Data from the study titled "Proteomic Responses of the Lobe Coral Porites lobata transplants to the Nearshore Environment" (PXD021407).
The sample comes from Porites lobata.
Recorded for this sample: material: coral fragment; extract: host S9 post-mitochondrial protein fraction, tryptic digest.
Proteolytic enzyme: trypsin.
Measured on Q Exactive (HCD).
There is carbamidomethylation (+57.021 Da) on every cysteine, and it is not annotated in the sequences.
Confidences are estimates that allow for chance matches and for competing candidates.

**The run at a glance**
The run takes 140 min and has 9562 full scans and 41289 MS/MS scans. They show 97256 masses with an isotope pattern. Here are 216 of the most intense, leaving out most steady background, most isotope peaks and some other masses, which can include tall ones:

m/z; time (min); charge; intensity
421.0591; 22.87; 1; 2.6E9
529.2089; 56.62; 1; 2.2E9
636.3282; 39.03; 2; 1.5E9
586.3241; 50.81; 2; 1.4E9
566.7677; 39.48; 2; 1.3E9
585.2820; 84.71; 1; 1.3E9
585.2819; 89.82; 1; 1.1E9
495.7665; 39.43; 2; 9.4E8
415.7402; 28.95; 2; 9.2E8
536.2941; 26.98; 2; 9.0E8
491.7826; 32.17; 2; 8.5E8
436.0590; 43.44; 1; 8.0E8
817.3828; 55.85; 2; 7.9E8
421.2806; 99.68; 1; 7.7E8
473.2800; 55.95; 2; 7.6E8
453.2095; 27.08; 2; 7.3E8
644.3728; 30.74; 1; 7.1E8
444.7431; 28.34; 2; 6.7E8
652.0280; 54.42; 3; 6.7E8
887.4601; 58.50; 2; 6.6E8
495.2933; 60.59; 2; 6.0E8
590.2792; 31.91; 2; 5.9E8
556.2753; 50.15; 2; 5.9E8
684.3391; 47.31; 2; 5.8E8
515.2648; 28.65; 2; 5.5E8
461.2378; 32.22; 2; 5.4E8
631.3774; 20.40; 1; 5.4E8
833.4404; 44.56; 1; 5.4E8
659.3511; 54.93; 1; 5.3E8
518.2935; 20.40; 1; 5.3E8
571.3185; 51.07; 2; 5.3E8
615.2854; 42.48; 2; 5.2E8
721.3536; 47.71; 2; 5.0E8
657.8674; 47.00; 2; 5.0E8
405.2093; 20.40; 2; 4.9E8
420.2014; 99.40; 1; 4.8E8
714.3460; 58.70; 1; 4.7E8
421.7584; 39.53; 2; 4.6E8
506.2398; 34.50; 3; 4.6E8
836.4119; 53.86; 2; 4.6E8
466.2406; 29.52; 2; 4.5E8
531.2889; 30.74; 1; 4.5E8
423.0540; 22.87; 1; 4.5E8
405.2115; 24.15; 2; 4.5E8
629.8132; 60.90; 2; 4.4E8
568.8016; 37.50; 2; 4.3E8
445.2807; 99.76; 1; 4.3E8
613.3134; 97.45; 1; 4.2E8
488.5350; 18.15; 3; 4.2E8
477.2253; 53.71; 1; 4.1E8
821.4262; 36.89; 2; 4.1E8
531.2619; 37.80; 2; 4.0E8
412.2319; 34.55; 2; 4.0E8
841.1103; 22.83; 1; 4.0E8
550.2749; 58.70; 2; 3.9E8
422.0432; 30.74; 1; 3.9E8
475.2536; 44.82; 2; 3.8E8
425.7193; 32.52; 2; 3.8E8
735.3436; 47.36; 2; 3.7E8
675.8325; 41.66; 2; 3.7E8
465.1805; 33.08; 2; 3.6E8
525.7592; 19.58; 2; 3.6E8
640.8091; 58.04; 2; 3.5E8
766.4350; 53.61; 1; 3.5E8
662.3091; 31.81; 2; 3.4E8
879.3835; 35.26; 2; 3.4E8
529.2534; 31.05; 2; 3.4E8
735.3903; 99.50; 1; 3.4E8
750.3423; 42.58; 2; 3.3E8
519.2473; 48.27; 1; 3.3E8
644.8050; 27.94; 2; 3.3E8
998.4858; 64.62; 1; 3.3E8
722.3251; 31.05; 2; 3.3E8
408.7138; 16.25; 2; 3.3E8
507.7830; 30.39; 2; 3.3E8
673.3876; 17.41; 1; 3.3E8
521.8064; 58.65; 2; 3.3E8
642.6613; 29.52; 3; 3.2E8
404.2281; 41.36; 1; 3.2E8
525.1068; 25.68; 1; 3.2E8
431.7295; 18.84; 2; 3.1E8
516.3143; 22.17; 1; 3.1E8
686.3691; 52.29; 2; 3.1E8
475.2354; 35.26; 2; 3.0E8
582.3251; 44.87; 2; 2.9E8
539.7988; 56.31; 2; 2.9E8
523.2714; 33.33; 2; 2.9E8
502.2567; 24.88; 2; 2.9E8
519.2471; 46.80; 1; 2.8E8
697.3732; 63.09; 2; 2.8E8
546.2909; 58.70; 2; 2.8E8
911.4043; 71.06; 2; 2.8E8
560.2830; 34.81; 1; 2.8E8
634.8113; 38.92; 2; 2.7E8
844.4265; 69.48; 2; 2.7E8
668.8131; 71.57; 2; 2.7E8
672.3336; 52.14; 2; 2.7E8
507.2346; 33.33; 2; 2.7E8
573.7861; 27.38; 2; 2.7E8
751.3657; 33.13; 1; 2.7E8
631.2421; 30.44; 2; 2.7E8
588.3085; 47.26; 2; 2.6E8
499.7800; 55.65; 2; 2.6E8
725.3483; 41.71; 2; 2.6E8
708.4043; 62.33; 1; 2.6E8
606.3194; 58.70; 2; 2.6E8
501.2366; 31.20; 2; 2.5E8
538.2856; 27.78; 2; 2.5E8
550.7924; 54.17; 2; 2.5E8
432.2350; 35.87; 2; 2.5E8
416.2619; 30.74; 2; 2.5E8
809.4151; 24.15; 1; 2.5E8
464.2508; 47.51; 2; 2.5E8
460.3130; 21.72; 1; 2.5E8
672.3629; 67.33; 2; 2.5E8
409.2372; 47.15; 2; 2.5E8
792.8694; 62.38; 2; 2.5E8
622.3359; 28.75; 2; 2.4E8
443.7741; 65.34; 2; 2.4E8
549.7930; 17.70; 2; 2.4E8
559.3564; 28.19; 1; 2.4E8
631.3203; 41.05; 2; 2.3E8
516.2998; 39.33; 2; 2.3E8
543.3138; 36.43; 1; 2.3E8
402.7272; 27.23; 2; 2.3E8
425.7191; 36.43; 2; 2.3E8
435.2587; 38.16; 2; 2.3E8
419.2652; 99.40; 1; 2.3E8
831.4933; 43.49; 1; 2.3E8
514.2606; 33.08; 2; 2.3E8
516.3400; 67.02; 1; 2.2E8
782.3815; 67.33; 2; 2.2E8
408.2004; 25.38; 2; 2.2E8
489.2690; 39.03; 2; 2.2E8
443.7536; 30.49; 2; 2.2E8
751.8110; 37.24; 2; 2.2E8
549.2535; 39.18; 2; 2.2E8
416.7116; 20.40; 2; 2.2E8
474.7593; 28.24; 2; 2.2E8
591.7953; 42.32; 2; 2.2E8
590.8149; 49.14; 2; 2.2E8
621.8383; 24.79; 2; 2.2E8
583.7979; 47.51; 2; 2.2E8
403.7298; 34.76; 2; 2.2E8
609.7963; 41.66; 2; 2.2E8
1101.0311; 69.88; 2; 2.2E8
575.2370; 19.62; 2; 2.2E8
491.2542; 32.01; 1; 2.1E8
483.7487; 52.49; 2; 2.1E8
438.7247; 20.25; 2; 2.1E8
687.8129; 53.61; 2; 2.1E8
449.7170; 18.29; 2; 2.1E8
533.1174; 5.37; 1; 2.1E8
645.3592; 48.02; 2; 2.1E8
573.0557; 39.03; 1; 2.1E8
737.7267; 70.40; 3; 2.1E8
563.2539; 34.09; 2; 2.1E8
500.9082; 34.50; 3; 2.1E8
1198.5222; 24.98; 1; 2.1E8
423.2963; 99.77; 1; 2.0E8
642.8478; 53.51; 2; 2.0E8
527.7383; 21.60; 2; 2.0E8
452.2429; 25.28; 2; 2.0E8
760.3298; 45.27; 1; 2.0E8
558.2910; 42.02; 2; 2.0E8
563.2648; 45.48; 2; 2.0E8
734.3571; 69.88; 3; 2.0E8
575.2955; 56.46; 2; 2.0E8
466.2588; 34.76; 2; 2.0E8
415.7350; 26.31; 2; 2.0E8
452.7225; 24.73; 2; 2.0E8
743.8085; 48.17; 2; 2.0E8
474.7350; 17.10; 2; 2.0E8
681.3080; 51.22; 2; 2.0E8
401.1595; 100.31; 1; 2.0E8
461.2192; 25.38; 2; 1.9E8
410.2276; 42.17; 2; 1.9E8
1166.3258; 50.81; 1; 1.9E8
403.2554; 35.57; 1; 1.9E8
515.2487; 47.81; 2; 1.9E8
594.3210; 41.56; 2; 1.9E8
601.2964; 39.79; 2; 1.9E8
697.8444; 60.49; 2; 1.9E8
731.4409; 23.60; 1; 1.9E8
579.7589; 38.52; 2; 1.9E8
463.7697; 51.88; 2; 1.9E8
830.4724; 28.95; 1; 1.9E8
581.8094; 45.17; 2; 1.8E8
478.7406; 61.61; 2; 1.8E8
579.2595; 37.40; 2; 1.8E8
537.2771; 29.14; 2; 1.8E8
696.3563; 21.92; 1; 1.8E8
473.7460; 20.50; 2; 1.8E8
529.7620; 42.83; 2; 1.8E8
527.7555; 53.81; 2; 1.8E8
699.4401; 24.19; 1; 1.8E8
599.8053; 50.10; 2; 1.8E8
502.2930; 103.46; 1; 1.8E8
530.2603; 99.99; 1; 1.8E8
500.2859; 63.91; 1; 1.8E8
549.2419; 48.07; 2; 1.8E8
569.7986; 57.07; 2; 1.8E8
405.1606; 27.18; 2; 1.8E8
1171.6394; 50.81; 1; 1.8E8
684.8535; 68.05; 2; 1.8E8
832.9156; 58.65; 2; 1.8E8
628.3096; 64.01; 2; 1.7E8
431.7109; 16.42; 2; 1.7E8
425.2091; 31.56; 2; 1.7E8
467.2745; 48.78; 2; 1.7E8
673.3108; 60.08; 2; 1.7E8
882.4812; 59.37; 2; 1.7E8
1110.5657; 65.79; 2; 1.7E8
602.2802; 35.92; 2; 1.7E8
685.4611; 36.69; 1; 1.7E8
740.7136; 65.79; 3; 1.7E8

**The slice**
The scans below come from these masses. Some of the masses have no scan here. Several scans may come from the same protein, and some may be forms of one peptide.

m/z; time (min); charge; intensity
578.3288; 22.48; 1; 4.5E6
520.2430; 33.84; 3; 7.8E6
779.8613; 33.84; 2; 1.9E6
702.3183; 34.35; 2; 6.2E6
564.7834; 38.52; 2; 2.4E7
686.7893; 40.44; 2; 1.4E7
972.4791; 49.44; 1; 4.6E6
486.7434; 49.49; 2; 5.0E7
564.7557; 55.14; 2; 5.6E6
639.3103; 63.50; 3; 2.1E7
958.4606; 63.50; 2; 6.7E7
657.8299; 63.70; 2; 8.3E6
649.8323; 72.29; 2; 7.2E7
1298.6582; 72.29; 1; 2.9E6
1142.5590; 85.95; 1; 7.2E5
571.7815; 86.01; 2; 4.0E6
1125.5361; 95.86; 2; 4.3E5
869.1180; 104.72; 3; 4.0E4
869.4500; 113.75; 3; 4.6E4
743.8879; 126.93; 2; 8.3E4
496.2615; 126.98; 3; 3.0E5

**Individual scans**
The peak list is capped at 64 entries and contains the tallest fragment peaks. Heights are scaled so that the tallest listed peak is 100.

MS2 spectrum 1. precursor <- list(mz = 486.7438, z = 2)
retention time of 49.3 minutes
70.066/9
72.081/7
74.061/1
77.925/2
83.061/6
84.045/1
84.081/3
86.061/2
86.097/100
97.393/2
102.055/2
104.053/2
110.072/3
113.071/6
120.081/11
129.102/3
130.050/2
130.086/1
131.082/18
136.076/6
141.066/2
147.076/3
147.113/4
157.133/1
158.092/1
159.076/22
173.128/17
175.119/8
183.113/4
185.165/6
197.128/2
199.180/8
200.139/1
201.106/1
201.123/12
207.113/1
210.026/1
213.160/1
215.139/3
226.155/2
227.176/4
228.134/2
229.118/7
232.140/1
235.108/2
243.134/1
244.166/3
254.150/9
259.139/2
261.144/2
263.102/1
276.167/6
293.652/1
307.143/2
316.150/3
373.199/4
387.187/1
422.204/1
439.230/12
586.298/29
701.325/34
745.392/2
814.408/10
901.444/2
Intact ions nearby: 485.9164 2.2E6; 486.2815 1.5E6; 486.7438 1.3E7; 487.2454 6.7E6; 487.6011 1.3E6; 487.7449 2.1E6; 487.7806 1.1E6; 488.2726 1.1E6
Interpretation: ASLDFYTR - confident, 99%
Source protein: lactoylglutathione lyase (PLOB_00008721, A0ABN8QT14)
Identified fragments: 74.061 [immonium T] | 86.097 [immonium L/I] | 120.081 [immonium F] | 131.082 [a2] | 136.076 [immonium Y] | 141.066 [b2-H2O] | 158.092 [y1-NH3] | 159.076 [b2] | 173.128 [SL-CO internal] | 175.119 [y1] | 183.113 [SL-H2O internal] | 201.123 [SL internal] | 229.118 [LD internal] | 235.108 [DF-CO internal] | 244.166 [a3] | 254.150 [b3-H2O] | 259.139 [y2-NH3] | 263.102 [DF internal] | 276.167 [y2] | 293.652 [y4 2+] | 316.150 [SLD internal] | 387.187 [b4] | 422.204 [y3-NH3] | 439.230 [y3] | 586.298 [y4] | 701.325 [y5] | 814.408 [y6] | 901.444 [y7]

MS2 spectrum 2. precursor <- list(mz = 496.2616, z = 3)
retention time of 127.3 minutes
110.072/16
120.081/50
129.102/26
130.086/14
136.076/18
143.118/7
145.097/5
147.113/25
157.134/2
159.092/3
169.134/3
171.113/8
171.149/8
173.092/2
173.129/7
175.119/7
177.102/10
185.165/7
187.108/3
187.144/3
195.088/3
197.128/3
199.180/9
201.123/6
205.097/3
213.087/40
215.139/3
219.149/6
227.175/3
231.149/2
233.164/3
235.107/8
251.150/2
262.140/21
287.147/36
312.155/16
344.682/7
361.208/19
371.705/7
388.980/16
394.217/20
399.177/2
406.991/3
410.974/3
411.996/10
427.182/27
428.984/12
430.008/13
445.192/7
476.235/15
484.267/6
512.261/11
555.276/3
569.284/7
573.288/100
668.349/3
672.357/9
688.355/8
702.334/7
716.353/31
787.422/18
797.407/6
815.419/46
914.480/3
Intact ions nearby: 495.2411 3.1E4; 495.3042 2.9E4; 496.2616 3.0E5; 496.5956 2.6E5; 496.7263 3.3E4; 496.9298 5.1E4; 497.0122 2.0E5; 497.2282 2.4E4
Interpretation: GFGHIGFVVPDVDK - confident, 99%
Source protein: lactoylglutathione lyase (PLOB_00008721, A0ABN8QT14)
Identified fragments: 110.072 [immonium H] | 120.081 [immonium F] | 129.102 [y1-H2O] | 130.086 [y1-NH3] | 143.118 [IG-CO internal] | 147.113 [y1] | 169.134 [VP-CO internal] | 171.113 [IG internal] | 177.102 [a2] | 195.088 [GH internal] | 197.128 [VP internal] | 205.097 [b2] | 213.087 [PD internal] | 251.150 [HI internal] | 262.140 [y2] | 287.147 [y5 2+] | 312.155 [VPD internal] | 361.208 [y3] | 399.177 [b4] | 427.182 [PDVD internal] | 476.235 [y4] | 484.267 [a5] | 512.261 [b5] | 555.276 [y5-H2O] | 569.284 [b6] | 573.288 [y5] | 672.357 [y6] | 688.355 [a7] | 716.353 [b7] | 787.422 [a8] | 797.407 [b8-H2O] | 815.419 [b8] | 914.480 [b9]

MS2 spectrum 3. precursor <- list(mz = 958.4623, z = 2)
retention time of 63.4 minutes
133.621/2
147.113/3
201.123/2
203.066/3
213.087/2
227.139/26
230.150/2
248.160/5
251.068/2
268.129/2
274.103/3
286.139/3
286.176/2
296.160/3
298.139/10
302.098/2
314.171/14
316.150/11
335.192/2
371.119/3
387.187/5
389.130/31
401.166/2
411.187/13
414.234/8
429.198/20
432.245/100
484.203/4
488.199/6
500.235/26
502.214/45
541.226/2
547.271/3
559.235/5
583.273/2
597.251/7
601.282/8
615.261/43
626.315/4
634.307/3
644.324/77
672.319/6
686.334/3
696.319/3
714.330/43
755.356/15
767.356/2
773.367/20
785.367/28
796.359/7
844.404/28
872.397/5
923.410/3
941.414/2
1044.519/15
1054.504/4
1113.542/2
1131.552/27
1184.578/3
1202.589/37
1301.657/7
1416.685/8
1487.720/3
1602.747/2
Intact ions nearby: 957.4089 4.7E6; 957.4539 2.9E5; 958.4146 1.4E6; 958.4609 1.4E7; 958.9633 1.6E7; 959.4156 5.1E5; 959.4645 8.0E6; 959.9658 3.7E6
Interpretation: (+42.01)-ALSDADVASSLAEPDPSTK - confident, 99%
Source protein: lactoylglutathione lyase (PLOB_00008721, A0ABN8QT14)
Identified fragments: 147.113 [y1] | 201.123 [LS internal] | 203.066 [SD internal] | 213.087 [PD internal] | 227.139 [b2] | 230.150 [y2-H2O] | 248.160 [y2] | 274.103 [SDA internal] | 286.139 [ADV internal] | 286.176 [a3] | 296.160 [b3-H2O] | 298.139 [AEP internal] | 302.098 [DAD internal] | 314.171 [b3] | 316.150 [LSD internal] | 335.192 [y3] | 387.187 [LSDA internal] | 389.130 [SDAD internal] | 401.166 [DADV internal] | 411.187 [b4-H2O] | 414.234 [y4-H2O] | 429.198 [b4] | 432.245 [y4] | 500.235 [b5] | 547.271 [y5] | 597.251 [b6-H2O] | 615.261 [b6] | 626.315 [y6-H2O] | 644.324 [y6] | 686.334 [a7] | 696.319 [b7-H2O] | 714.330 [b7] | 755.356 [y7-H2O] | 767.356 [b8-H2O] | 773.367 [y7] | 785.367 [b8] | 844.404 [y8] | 872.397 [b9] | 941.414 [b10-H2O] | 1044.519 [y10] | 1054.504 [b11-H2O] | 1113.542 [y11-H2O] | 1131.552 [y11] | 1184.578 [y12-H2O] | 1202.589 [y12] | 1301.657 [y13] | 1416.685 [y14] | 1487.720 [y15] | 1602.747 [y16]

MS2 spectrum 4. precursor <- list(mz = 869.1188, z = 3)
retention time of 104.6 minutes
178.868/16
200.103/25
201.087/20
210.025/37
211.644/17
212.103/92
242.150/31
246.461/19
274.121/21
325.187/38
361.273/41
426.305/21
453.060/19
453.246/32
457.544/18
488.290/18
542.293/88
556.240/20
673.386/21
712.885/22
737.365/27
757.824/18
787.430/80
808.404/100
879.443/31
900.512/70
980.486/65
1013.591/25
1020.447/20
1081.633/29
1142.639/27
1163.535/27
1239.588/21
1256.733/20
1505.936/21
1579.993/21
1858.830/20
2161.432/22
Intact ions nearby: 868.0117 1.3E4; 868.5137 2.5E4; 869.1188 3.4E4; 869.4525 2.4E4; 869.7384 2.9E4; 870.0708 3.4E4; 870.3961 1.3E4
Interpretation: GIAFVQDPDGYWIELLNGENLLK as its M+1 isotope - fairly confident, 90%
Source protein: lactoylglutathione lyase (PLOB_00008721, A0ABN8QT14)
Identified fragments: 242.150 [b3] | 488.290 [b5] | 542.293 [WIEL internal] | 673.386 [y6] | 712.885 [y12-NH3 2+] | 787.430 [y7] | 900.512 [y8] | 1013.591 [y9] | 1142.639 [y10] | 1163.535 [b11]

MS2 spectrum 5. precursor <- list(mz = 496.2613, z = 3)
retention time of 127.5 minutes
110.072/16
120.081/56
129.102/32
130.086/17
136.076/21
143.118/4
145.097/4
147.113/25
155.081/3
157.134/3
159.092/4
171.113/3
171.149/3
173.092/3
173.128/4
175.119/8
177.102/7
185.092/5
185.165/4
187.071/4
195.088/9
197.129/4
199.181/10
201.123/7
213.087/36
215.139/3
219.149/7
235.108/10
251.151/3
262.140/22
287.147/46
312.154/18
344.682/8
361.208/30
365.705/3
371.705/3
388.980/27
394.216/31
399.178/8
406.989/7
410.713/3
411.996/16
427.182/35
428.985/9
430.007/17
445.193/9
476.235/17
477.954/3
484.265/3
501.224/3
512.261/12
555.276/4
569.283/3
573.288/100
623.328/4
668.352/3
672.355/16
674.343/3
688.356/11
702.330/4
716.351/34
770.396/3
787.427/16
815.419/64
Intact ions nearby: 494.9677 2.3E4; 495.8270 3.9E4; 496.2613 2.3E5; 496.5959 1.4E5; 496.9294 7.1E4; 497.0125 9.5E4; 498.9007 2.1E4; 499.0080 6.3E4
The same precursor as scan 2 and at about the same time. Shared peaks include that scan's b8, y1, y2, y3, y4, y5, y5 2+ and y6.
Interpretation: GFGHIGFVVPDVDK - confident, 99%
Source protein: lactoylglutathione lyase (PLOB_00008721, A0ABN8QT14)
Identified fragments: 110.072 [immonium H] | 120.081 [immonium F] | 129.102 [y1-H2O] | 130.086 [y1-NH3] | 143.118 [IG-CO internal] | 147.113 [y1] | 171.113 [IG internal] | 177.102 [a2] | 185.092 [PD-CO internal] | 195.088 [GH internal] | 197.129 [VP internal] | 213.087 [PD internal] | 251.151 [HI internal] | 262.140 [y2] | 287.147 [y5 2+] | 312.154 [VPD internal] | 361.208 [y3] | 399.178 [b4] | 427.182 [PDVD internal] | 476.235 [y4] | 484.265 [a5] | 512.261 [b5] | 555.276 [y5-H2O] | 569.283 [b6] | 573.288 [y5] | 672.355 [y6] | 688.356 [a7] | 716.351 [b7] | 787.427 [a8] | 815.419 [b8]

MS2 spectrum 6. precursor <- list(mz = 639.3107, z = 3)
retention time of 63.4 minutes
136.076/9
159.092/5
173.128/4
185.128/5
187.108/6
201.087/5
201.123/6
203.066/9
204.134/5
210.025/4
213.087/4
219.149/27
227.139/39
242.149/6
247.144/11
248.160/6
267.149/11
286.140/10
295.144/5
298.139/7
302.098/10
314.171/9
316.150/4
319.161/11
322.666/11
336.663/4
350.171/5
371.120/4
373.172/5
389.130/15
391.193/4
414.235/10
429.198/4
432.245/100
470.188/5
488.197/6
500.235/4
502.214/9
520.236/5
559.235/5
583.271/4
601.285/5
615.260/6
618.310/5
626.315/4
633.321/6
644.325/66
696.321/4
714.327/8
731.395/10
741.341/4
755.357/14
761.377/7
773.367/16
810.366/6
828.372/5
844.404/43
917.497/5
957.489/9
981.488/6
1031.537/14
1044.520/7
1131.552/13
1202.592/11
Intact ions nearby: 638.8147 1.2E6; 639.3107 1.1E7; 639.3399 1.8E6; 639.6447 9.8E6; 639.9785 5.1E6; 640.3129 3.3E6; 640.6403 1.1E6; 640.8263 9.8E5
The same neutral mass as scan 3, in a different charge state and at about the same time. Recurring here: scan 3's y2, y4, y6, y7, y8, y10, y11 and y12.
Interpretation: (+42.01)-ALSDADVASSLAEPDPSTK - confident, 99%
Source protein: lactoylglutathione lyase (PLOB_00008721, A0ABN8QT14)
Identified fragments: 173.128 [LS-CO internal] | 185.128 [LA internal] | 201.087 [AE internal] | 201.123 [LS internal] | 203.066 [SD internal] | 213.087 [PD internal] | 227.139 [b2] | 248.160 [y2] | 286.140 [ADV internal] | 298.139 [AEP internal] | 302.098 [DAD internal] | 314.171 [b3] | 316.150 [LSD internal] | 322.666 [y6 2+] | 373.172 [DVAS internal] | 389.130 [SDAD internal] | 414.235 [y4-H2O] | 429.198 [b4] | 432.245 [y4] | 500.235 [b5] | 615.260 [b6] | 626.315 [y6-H2O] | 644.325 [y6] | 696.321 [b7-H2O] | 714.327 [b7] | 755.357 [y7-H2O] | 773.367 [y7] | 844.404 [y8] | 957.489 [y9] | 1044.520 [y10] | 1131.552 [y11] | 1202.592 [y12]

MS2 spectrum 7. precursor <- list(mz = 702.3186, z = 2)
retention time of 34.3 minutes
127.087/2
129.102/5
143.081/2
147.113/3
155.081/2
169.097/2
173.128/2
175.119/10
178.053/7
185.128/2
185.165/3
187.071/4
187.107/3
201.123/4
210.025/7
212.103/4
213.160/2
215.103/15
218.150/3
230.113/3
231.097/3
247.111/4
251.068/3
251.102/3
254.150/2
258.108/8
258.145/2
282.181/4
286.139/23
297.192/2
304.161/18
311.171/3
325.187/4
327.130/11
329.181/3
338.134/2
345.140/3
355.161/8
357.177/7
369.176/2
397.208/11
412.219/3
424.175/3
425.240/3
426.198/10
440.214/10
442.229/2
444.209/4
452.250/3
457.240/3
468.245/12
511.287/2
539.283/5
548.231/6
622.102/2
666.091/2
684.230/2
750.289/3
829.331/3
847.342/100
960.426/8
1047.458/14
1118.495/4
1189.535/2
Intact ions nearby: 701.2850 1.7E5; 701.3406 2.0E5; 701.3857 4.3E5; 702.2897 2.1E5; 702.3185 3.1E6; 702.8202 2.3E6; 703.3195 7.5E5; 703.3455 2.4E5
Interpretation: VDAASIPSDEDER - confident, 99%
Source protein: lactoylglutathione lyase (PLOB_00008721, A0ABN8QT14)
Identified fragments: 143.081 [AA internal] | 173.128 [SI-CO internal] | 175.119 [y1] | 187.071 [DA internal] | 187.107 [a2] | 201.123 [SI internal] | 212.103 [AAS-H2O internal] | 215.103 [b2] | 230.113 [AAS internal] | 258.108 [DAA internal] | 258.145 [a3] | 286.139 [b3] | 304.161 [y2] | 329.181 [a4] | 345.140 [DAAS internal] | 357.177 [b4] | 424.175 [y7 2+] | 426.198 [b5-H2O] | 444.209 [b5] | 539.283 [b6-H2O] | 548.231 [y4] | 750.289 [y6] | 829.331 [y7-H2O] | 847.342 [y7] | 960.426 [y8] | 1047.458 [y9] | 1118.495 [y10] | 1189.535 [y11]

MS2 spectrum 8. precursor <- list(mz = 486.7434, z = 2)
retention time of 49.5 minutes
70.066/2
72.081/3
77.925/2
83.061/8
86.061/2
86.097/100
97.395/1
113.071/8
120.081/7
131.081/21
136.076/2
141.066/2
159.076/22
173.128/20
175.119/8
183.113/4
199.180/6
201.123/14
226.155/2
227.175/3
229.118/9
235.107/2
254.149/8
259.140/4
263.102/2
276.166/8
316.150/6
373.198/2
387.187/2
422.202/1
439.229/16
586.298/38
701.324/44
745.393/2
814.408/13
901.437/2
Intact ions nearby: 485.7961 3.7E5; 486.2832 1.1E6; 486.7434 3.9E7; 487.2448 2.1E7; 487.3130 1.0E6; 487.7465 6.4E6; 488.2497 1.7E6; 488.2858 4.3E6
The same precursor as scan 1 and at about the same time. Recurring here: scan 1's b4, y1, y2, y3, y4, y5, y6 and y7.
Interpretation: ASLDFYTR - confident, 99%
Source protein: lactoylglutathione lyase (PLOB_00008721, A0ABN8QT14)
Identified fragments: 86.097 [immonium L/I] | 120.081 [immonium F] | 131.081 [a2] | 136.076 [immonium Y] | 141.066 [b2-H2O] | 159.076 [b2] | 173.128 [SL-CO internal] | 175.119 [y1] | 183.113 [SL-H2O internal] | 201.123 [SL internal] | 229.118 [LD internal] | 235.107 [DF-CO internal] | 254.149 [b3-H2O] | 259.140 [y2-NH3] | 263.102 [DF internal] | 276.166 [y2] | 316.150 [SLD internal] | 387.187 [b4] | 422.202 [y3-NH3] | 439.229 [y3] | 586.298 [y4] | 701.324 [y5] | 814.408 [y6] | 901.437 [y7]

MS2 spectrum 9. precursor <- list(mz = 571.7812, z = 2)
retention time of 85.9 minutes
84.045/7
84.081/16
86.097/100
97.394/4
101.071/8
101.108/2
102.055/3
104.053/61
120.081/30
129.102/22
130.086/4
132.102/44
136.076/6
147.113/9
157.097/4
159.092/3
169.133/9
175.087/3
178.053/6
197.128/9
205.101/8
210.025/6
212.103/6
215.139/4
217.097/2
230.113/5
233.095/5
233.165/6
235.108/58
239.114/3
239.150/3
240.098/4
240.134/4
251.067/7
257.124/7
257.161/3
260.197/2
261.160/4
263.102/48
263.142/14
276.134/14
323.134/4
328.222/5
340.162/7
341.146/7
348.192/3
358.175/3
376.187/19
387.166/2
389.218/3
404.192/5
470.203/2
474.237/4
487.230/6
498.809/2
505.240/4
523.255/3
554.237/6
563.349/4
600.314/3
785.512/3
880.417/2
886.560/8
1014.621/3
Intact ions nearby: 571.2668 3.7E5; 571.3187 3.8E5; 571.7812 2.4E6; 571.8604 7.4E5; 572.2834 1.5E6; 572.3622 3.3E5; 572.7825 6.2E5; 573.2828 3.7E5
Interpretation: DFIFQQTML - fairly confident, 95%
Source protein: lactoylglutathione lyase (PLOB_00008721, A0ABN8QT14)
Identified fragments: 84.045 [immonium Q-NH3] | 86.097 [immonium L/I] | 101.071 [immonium Q] | 104.053 [immonium M] | 120.081 [immonium F] | 132.102 [y1] | 205.101 [TM-CO internal] | 212.103 [QT-H2O internal] | 230.113 [QT internal] | 233.095 [TM internal] | 233.165 [FI-CO internal] | 235.108 [a2] | 257.124 [QQ internal] | 261.160 [FI internal] | 263.102 [b2] | 263.142 [y2] | 276.134 [FQ internal] | 348.192 [a3] | 358.175 [b3-H2O] | 376.187 [b3] | 389.218 [IFQ internal] | 404.192 [FQQ internal] | 474.237 [y4-H2O] | 505.240 [b4-H2O] | 523.255 [b4] | 880.417 [b7]

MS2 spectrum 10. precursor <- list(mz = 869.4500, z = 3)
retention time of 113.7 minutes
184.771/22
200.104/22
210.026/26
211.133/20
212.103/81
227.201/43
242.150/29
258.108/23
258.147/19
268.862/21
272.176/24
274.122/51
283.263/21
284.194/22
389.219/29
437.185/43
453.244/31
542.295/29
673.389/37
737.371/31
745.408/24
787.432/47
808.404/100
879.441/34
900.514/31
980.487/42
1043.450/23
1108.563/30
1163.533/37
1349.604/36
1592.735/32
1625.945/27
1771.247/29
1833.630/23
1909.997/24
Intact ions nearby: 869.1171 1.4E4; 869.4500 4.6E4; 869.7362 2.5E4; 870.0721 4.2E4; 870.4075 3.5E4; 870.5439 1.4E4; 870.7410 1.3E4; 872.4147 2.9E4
Interpretation: GIAFVQDPDGYWIELLNGENLLK as its M+2 isotope - fairly confident, 90%
Source protein: lactoylglutathione lyase (PLOB_00008721, A0ABN8QT14)
Identified fragments: 242.150 [b3] | 389.219 [b4] | 542.295 [WIEL internal] | 673.389 [y6] | 787.432 [y7] | 900.514 [y8] | 1108.563 [y19 2+] | 1163.533 [b11] | 1349.604 [b12]

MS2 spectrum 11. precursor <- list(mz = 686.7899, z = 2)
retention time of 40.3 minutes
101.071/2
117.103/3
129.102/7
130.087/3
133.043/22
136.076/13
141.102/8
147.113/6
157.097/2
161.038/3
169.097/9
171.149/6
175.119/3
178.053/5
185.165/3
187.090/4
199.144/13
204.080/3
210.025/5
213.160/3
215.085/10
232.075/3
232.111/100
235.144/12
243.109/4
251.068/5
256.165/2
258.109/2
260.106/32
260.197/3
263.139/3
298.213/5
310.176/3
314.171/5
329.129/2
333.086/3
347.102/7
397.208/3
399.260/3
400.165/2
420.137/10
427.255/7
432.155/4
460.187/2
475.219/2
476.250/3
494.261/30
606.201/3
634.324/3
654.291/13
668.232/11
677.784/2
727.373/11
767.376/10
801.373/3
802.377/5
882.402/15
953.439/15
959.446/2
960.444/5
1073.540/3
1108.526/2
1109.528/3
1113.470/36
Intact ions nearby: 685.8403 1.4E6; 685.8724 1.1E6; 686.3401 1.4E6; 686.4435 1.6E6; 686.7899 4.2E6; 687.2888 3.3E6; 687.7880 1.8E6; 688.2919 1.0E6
Interpretation: CVCADICPSYK - confident, 99%
Source protein: Kazal-like domain-containing protein (PLOB_00022031, A0ABN8NNI6)
Identified fragments: 129.102 [y1-H2O] | 130.087 [y1-NH3] | 133.043 [a1] | 136.076 [immonium Y] | 147.113 [y1] | 204.080 [CA-CO internal] | 232.075 [CA internal] | 232.111 [a2] | 260.106 [b2] | 310.176 [y2] | 347.102 [CAD internal] | 397.208 [y3] | 420.137 [b3] | 460.187 [CADI internal] | 476.250 [y4-H2O] | 494.261 [y4] | 606.201 [b5] | 654.291 [y5] | 677.784 [parent-H2O 2+] | 767.376 [y6] | 882.402 [y7] | 953.439 [y8] | 1113.470 [y9]

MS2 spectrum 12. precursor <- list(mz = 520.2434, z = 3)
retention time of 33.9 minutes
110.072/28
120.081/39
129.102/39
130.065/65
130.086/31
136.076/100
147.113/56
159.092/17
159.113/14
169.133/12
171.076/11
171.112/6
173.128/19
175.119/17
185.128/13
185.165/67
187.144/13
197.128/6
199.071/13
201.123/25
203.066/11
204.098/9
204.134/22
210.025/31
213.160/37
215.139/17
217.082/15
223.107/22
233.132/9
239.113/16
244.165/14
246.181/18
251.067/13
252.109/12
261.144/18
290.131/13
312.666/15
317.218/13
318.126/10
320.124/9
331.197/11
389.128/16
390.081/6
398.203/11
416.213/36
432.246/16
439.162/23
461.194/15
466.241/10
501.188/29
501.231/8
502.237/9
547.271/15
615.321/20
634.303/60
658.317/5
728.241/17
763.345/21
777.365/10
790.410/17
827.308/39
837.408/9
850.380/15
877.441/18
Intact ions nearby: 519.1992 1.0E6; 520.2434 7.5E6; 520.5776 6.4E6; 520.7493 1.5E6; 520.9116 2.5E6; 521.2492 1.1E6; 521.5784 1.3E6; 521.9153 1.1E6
Interpretation: LTHNWGSESDDAVK - confident, 99%
Source protein: lactoylglutathione lyase (PLOB_00008721, A0ABN8QT14)
Identified fragments: 110.072 [immonium H] | 129.102 [y1-H2O] | 130.086 [y1-NH3] | 147.113 [y1] | 159.092 [immonium W] | 159.113 [y3 2+] | 187.144 [a2] | 197.128 [b2-H2O] | 215.139 [b2] | 246.181 [y2] | 317.218 [y3] | 389.128 [SDDA internal] | 432.246 [y4] | 466.241 [b4] | 547.271 [y5] | 634.303 [y6] | 763.345 [y7] | 850.380 [y8]

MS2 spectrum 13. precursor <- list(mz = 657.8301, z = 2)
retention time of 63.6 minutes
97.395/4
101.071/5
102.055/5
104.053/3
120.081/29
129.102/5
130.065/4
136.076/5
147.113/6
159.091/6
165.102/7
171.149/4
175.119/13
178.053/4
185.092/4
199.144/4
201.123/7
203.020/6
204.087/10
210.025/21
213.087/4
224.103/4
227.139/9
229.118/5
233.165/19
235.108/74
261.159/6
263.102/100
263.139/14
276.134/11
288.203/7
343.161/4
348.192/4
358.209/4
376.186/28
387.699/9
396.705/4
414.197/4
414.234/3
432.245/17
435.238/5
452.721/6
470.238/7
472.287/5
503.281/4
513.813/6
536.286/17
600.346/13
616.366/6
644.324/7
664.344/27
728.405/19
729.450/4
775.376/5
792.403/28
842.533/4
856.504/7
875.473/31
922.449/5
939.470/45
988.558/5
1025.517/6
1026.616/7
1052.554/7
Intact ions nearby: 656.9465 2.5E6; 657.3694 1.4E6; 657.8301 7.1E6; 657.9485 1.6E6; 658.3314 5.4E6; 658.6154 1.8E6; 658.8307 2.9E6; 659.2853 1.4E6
Compared with scan 9, this peptide measures about 172.10 Da heavier. The peaks in common include that scan's b2 and b3. Shifted by that mass: that scan's y2 to 435.238 (y3 here).
Interpretation: DFIFQQTM(+15.99)LR - confident, 99%
Source protein: lactoylglutathione lyase (PLOB_00008721, A0ABN8QT14)
Identified fragments: 101.071 [immonium Q] | 104.053 [immonium M] | 120.081 [immonium F] | 175.119 [y1] | 233.165 [FI-CO internal] | 235.108 [a2] | 261.159 [FI internal] | 263.102 [b2] | 276.134 [FQ internal] | 288.203 [y2] | 348.192 [a3] | 376.186 [b3] | 387.699 [y6-H2O 2+] | 396.705 [y6 2+] | 435.238 [y3] | 470.238 [y7 2+] | 472.287 [y4-CH4SO] | 536.286 [y4] | 600.346 [y5-CH4SO] | 664.344 [y5] | 728.405 [y6-CH4SO] | 775.376 [y6-NH3] | 792.403 [y6] | 875.473 [y7-CH4SO] | 922.449 [y7-NH3] | 939.470 [y7] | 988.558 [y8-CH4SO] | 1052.554 [y8]

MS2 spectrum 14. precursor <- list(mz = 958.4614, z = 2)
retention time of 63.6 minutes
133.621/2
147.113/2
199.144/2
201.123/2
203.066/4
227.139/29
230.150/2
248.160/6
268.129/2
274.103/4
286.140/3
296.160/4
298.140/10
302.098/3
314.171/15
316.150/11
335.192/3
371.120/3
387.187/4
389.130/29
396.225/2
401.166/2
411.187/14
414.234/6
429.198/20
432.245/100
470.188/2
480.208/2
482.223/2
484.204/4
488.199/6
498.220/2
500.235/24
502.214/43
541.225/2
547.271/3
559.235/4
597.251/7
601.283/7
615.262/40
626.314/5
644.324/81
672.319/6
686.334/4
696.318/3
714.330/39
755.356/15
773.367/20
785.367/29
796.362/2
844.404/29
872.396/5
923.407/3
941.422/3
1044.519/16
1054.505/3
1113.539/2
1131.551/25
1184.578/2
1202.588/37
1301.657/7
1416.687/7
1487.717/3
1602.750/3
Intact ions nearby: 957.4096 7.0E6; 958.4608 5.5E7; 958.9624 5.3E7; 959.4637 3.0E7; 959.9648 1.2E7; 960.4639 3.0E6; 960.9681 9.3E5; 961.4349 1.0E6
The same precursor as scan 3 and at about the same time. The peaks in common include scan 3's y8, y10, y11, y12, y13, y14, y15 and y16.
Interpretation: (+42.01)-ALSDADVASSLAEPDPSTK - confident, 99%
Source protein: lactoylglutathione lyase (PLOB_00008721, A0ABN8QT14)
Identified fragments: 147.113 [y1] | 199.144 [a2] | 201.123 [LS internal] | 203.066 [SD internal] | 227.139 [b2] | 230.150 [y2-H2O] | 248.160 [y2] | 274.103 [SDA internal] | 286.140 [ADV internal] | 296.160 [b3-H2O] | 298.140 [AEP internal] | 302.098 [DAD internal] | 314.171 [b3] | 316.150 [LSD internal] | 335.192 [y3] | 387.187 [LSDA internal] | 389.130 [SDAD internal] | 401.166 [DADV internal] | 411.187 [b4-H2O] | 414.234 [y4-H2O] | 429.198 [b4] | 432.245 [y4] | 482.223 [b5-H2O] | 498.220 [PDPST internal] | 500.235 [b5] | 547.271 [y5] | 597.251 [b6-H2O] | 615.262 [b6] | 626.314 [y6-H2O] | 644.324 [y6] | 686.334 [a7] | 696.318 [b7-H2O] | 714.330 [b7] | 755.356 [y7-H2O] | 773.367 [y7] | 785.367 [b8] | 844.404 [y8] | 872.396 [b9] | 941.422 [b10-H2O] | 1044.519 [y10] | 1054.505 [b11-H2O] | 1113.539 [y11-H2O] | 1131.551 [y11] | 1184.578 [y12-H2O] | 1202.588 [y12] | 1301.657 [y13] | 1416.687 [y14] | 1487.717 [y15] | 1602.750 [y16]

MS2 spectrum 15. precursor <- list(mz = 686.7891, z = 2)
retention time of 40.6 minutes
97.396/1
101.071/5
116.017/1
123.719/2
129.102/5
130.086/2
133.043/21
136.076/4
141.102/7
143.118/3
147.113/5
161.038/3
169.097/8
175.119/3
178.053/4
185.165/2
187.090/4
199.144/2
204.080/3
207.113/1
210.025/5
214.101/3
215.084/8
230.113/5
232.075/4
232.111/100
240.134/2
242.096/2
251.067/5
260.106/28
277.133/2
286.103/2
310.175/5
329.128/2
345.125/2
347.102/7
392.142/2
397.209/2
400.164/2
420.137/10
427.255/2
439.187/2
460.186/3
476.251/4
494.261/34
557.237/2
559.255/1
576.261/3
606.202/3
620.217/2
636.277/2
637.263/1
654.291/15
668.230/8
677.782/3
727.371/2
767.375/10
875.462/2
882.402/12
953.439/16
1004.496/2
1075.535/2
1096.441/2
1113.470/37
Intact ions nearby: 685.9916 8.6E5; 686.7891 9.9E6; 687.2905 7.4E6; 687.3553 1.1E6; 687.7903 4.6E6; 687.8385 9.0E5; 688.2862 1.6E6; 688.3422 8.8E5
Same precursor as scan 11 and at about the same time. The peaks in common include that scan's y2, y3, y4, y5, y6, y7, y8 and y9.
Interpretation: CVCADICPSYK - confident, 99%
Source protein: Kazal-like domain-containing protein (PLOB_00022031, A0ABN8NNI6)
Identified fragments: 129.102 [y1-H2O] | 130.086 [y1-NH3] | 133.043 [a1] | 136.076 [immonium Y] | 147.113 [y1] | 204.080 [CA-CO internal] | 232.075 [CA internal] | 232.111 [a2] | 242.096 [b2-H2O] | 260.106 [b2] | 310.175 [y2] | 345.125 [CPS internal] | 347.102 [CAD internal] | 392.142 [a3] | 397.209 [y3] | 420.137 [b3] | 460.186 [CADI internal] | 476.251 [y4-H2O] | 494.261 [y4] | 557.237 [y9 2+] | 606.202 [b5] | 636.277 [y5-H2O] | 637.263 [y5-NH3] | 654.291 [y5] | 677.782 [parent-H2O 2+] | 767.375 [y6] | 882.402 [y7] | 953.439 [y8] | 1096.441 [y9-NH3] | 1113.470 [y9]

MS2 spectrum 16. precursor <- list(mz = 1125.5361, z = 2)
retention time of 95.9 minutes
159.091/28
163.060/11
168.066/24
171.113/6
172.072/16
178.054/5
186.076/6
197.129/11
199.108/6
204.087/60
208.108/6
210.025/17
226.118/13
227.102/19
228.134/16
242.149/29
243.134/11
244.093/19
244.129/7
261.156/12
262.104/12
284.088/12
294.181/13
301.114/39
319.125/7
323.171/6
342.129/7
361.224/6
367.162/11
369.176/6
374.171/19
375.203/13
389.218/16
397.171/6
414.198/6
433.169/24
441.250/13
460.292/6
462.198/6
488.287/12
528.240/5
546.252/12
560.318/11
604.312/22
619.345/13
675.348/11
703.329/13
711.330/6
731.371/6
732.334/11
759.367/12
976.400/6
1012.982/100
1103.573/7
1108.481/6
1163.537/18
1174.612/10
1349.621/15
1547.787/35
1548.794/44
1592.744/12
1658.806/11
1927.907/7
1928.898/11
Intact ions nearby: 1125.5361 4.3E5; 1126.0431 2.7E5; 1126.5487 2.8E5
Interpretation: GIAFVQDPDGYWIELLNGEN - confident, 99%
Source protein: lactoylglutathione lyase (PLOB_00008721, A0ABN8QT14)
Identified fragments: 159.091 [immonium W] | 171.113 [b2] | 242.149 [b3] | 244.093 [y2-H2O] | 262.104 [y2] | 301.114 [y3-H2O] | 319.125 [y3] | 361.224 [a4] | 375.203 [FVQ internal] | 389.218 [b4] | 414.198 [LNGE internal] | 433.169 [y4] | 460.292 [a5] | 488.287 [b5] | 528.240 [y5-H2O] | 546.252 [y5] | 731.371 [b7] | 732.334 [PDGYWI internal] | 1163.537 [b11] | 1349.621 [b12]

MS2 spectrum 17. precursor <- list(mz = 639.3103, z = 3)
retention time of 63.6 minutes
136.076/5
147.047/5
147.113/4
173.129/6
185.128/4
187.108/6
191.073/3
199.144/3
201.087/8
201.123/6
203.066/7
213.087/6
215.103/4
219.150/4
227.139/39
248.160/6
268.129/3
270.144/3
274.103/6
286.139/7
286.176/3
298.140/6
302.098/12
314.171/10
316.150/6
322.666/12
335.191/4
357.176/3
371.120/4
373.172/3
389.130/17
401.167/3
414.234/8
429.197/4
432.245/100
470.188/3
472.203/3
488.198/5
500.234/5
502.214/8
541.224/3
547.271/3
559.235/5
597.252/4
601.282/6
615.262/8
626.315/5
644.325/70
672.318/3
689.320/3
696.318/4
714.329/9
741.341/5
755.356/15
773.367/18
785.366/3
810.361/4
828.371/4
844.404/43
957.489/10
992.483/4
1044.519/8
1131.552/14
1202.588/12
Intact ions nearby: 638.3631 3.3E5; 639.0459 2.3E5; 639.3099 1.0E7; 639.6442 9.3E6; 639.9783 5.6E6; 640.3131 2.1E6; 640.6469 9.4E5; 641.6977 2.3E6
Same neutral mass as scan 14, at another charge and at about the same time. The peaks in common include scan 14's y4, y5, y6, y7, y8, y10, y11 and y12.
Interpretation: (+42.01)-ALSDADVASSLAEPDPSTK - confident, 99%
Source protein: lactoylglutathione lyase (PLOB_00008721, A0ABN8QT14)
Identified fragments: 147.113 [y1] | 173.129 [LS-CO internal] | 185.128 [LA internal] | 187.108 [DV-CO internal] | 199.144 [a2] | 201.087 [AE internal] | 201.123 [LS internal] | 203.066 [SD internal] | 213.087 [PD internal] | 215.103 [DV internal] | 227.139 [b2] | 248.160 [y2] | 274.103 [SDA internal] | 286.139 [ADV internal] | 286.176 [a3] | 298.140 [AEP internal] | 302.098 [DAD internal] | 314.171 [b3] | 316.150 [LSD internal] | 322.666 [y6 2+] | 335.191 [y3] | 357.176 [ADVA internal] | 373.172 [DVAS internal] | 389.130 [SDAD internal] | 401.167 [DADV internal] | 414.234 [y4-H2O] | 429.197 [b4] | 432.245 [y4] | 500.234 [b5] | 547.271 [y5] | 597.252 [b6-H2O] | 615.262 [b6] | 626.315 [y6-H2O] | 644.325 [y6] | 696.318 [b7-H2O] | 714.329 [b7] | 755.356 [y7-H2O] | 773.367 [y7] | 785.366 [b8] | 844.404 [y8] | 957.489 [y9] | 1044.519 [y10] | 1131.552 [y11] | 1202.588 [y12]

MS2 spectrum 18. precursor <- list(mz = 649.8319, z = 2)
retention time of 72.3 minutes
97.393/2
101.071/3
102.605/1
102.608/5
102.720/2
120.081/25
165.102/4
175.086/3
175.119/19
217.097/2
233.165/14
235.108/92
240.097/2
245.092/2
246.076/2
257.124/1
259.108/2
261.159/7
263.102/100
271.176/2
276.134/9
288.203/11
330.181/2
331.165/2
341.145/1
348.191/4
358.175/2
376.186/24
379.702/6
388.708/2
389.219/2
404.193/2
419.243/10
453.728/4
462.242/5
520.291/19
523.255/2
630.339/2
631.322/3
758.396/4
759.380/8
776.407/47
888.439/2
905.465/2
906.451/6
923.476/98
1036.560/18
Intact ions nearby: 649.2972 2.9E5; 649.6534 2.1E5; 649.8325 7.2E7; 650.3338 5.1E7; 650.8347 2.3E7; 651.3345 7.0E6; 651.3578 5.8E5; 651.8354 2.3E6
Relative to scan 13, the neutral mass is about 16.00 Da lighter. The peaks in common include scan 13's b2, b3, y1 and y2. Moved by the same mass, divided by the ion's charge: scan 13's y3 to 419.243, y4 to 520.291, y6 to 776.407, y6 2+ to 388.708, y7 to 923.476.
Interpretation: DFIFQQTMLR - confident, 99%
Source protein: lactoylglutathione lyase (PLOB_00008721, A0ABN8QT14)
Identified fragments: 101.071 [immonium Q] | 120.081 [immonium F] | 175.119 [y1] | 233.165 [FI-CO internal] | 235.108 [a2] | 245.092 [b2-H2O] | 257.124 [QQ internal] | 261.159 [FI internal] | 263.102 [b2] | 271.176 [y2-NH3] | 276.134 [FQ internal] | 288.203 [y2] | 348.191 [a3] | 358.175 [b3-H2O] | 376.186 [b3] | 379.702 [y6-H2O 2+] | 388.708 [y6 2+] | 389.219 [IFQ internal] | 404.193 [FQQ internal] | 419.243 [y3] | 453.728 [y7-NH3 2+] | 462.242 [y7 2+] | 520.291 [y4] | 523.255 [b4] | 630.339 [y5-H2O] | 631.322 [y5-NH3] | 758.396 [y6-H2O] | 759.380 [y6-NH3] | 776.407 [y6] | 905.465 [y7-H2O] | 906.451 [y7-NH3] | 923.476 [y7] | 1036.560 [y8]

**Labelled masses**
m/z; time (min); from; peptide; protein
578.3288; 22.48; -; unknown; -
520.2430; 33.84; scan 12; LTHNWGSESDDAVK; lactoylglutathione lyase (A0ABN8QT14)
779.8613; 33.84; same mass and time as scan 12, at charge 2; LTHNWGSESDDAVK; lactoylglutathione lyase (A0ABN8QT14)
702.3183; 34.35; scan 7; VDAASIPSDEDER; lactoylglutathione lyase (A0ABN8QT14)
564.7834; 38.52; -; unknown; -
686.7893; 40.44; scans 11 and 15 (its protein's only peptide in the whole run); CVCADICPSYK; Kazal-like domain-containing protein (A0ABN8NNI6) (rests on one peptide)
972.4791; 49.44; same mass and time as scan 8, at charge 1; ASLDFYTR; lactoylglutathione lyase (A0ABN8QT14)
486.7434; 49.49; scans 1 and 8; ASLDFYTR; lactoylglutathione lyase (A0ABN8QT14)
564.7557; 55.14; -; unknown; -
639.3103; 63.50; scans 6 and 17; (+42.01)-ALSDADVASSLAEPDPSTK; lactoylglutathione lyase (A0ABN8QT14)
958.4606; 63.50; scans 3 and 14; (+42.01)-ALSDADVASSLAEPDPSTK; lactoylglutathione lyase (A0ABN8QT14)
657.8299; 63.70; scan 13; DFIFQQTM(+15.99)LR; lactoylglutathione lyase (A0ABN8QT14)
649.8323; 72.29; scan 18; DFIFQQTMLR; lactoylglutathione lyase (A0ABN8QT14)
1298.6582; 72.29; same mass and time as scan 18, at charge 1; DFIFQQTMLR; lactoylglutathione lyase (A0ABN8QT14)
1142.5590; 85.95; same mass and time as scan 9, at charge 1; DFIFQQTML; lactoylglutathione lyase (A0ABN8QT14)
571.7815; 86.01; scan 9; DFIFQQTML; lactoylglutathione lyase (A0ABN8QT14)
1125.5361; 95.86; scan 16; GIAFVQDPDGYWIELLNGEN; lactoylglutathione lyase (A0ABN8QT14)
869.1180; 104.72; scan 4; GIAFVQDPDGYWIELLNGENLLK as its M+1 isotope; lactoylglutathione lyase (A0ABN8QT14)
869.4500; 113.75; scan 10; GIAFVQDPDGYWIELLNGENLLK as its M+2 isotope; lactoylglutathione lyase (A0ABN8QT14)
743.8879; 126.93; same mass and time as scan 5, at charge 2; GFGHIGFVVPDVDK; lactoylglutathione lyase (A0ABN8QT14)
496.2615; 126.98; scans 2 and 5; GFGHIGFVVPDVDK; lactoylglutathione lyase (A0ABN8QT14)

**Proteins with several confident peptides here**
- Scans 1, 2, 3, 4, 5, 6, 7, 8, 9, 10, 12, 13, 14, 16, 17 and 18: 9 peptides of lactoylglutathione lyase (PLOB_00008721, A0ABN8QT14). These scans cover residues 2-30, 36-43, 68-80, 93-106, 116-129 and 152-174 of its 181 residues.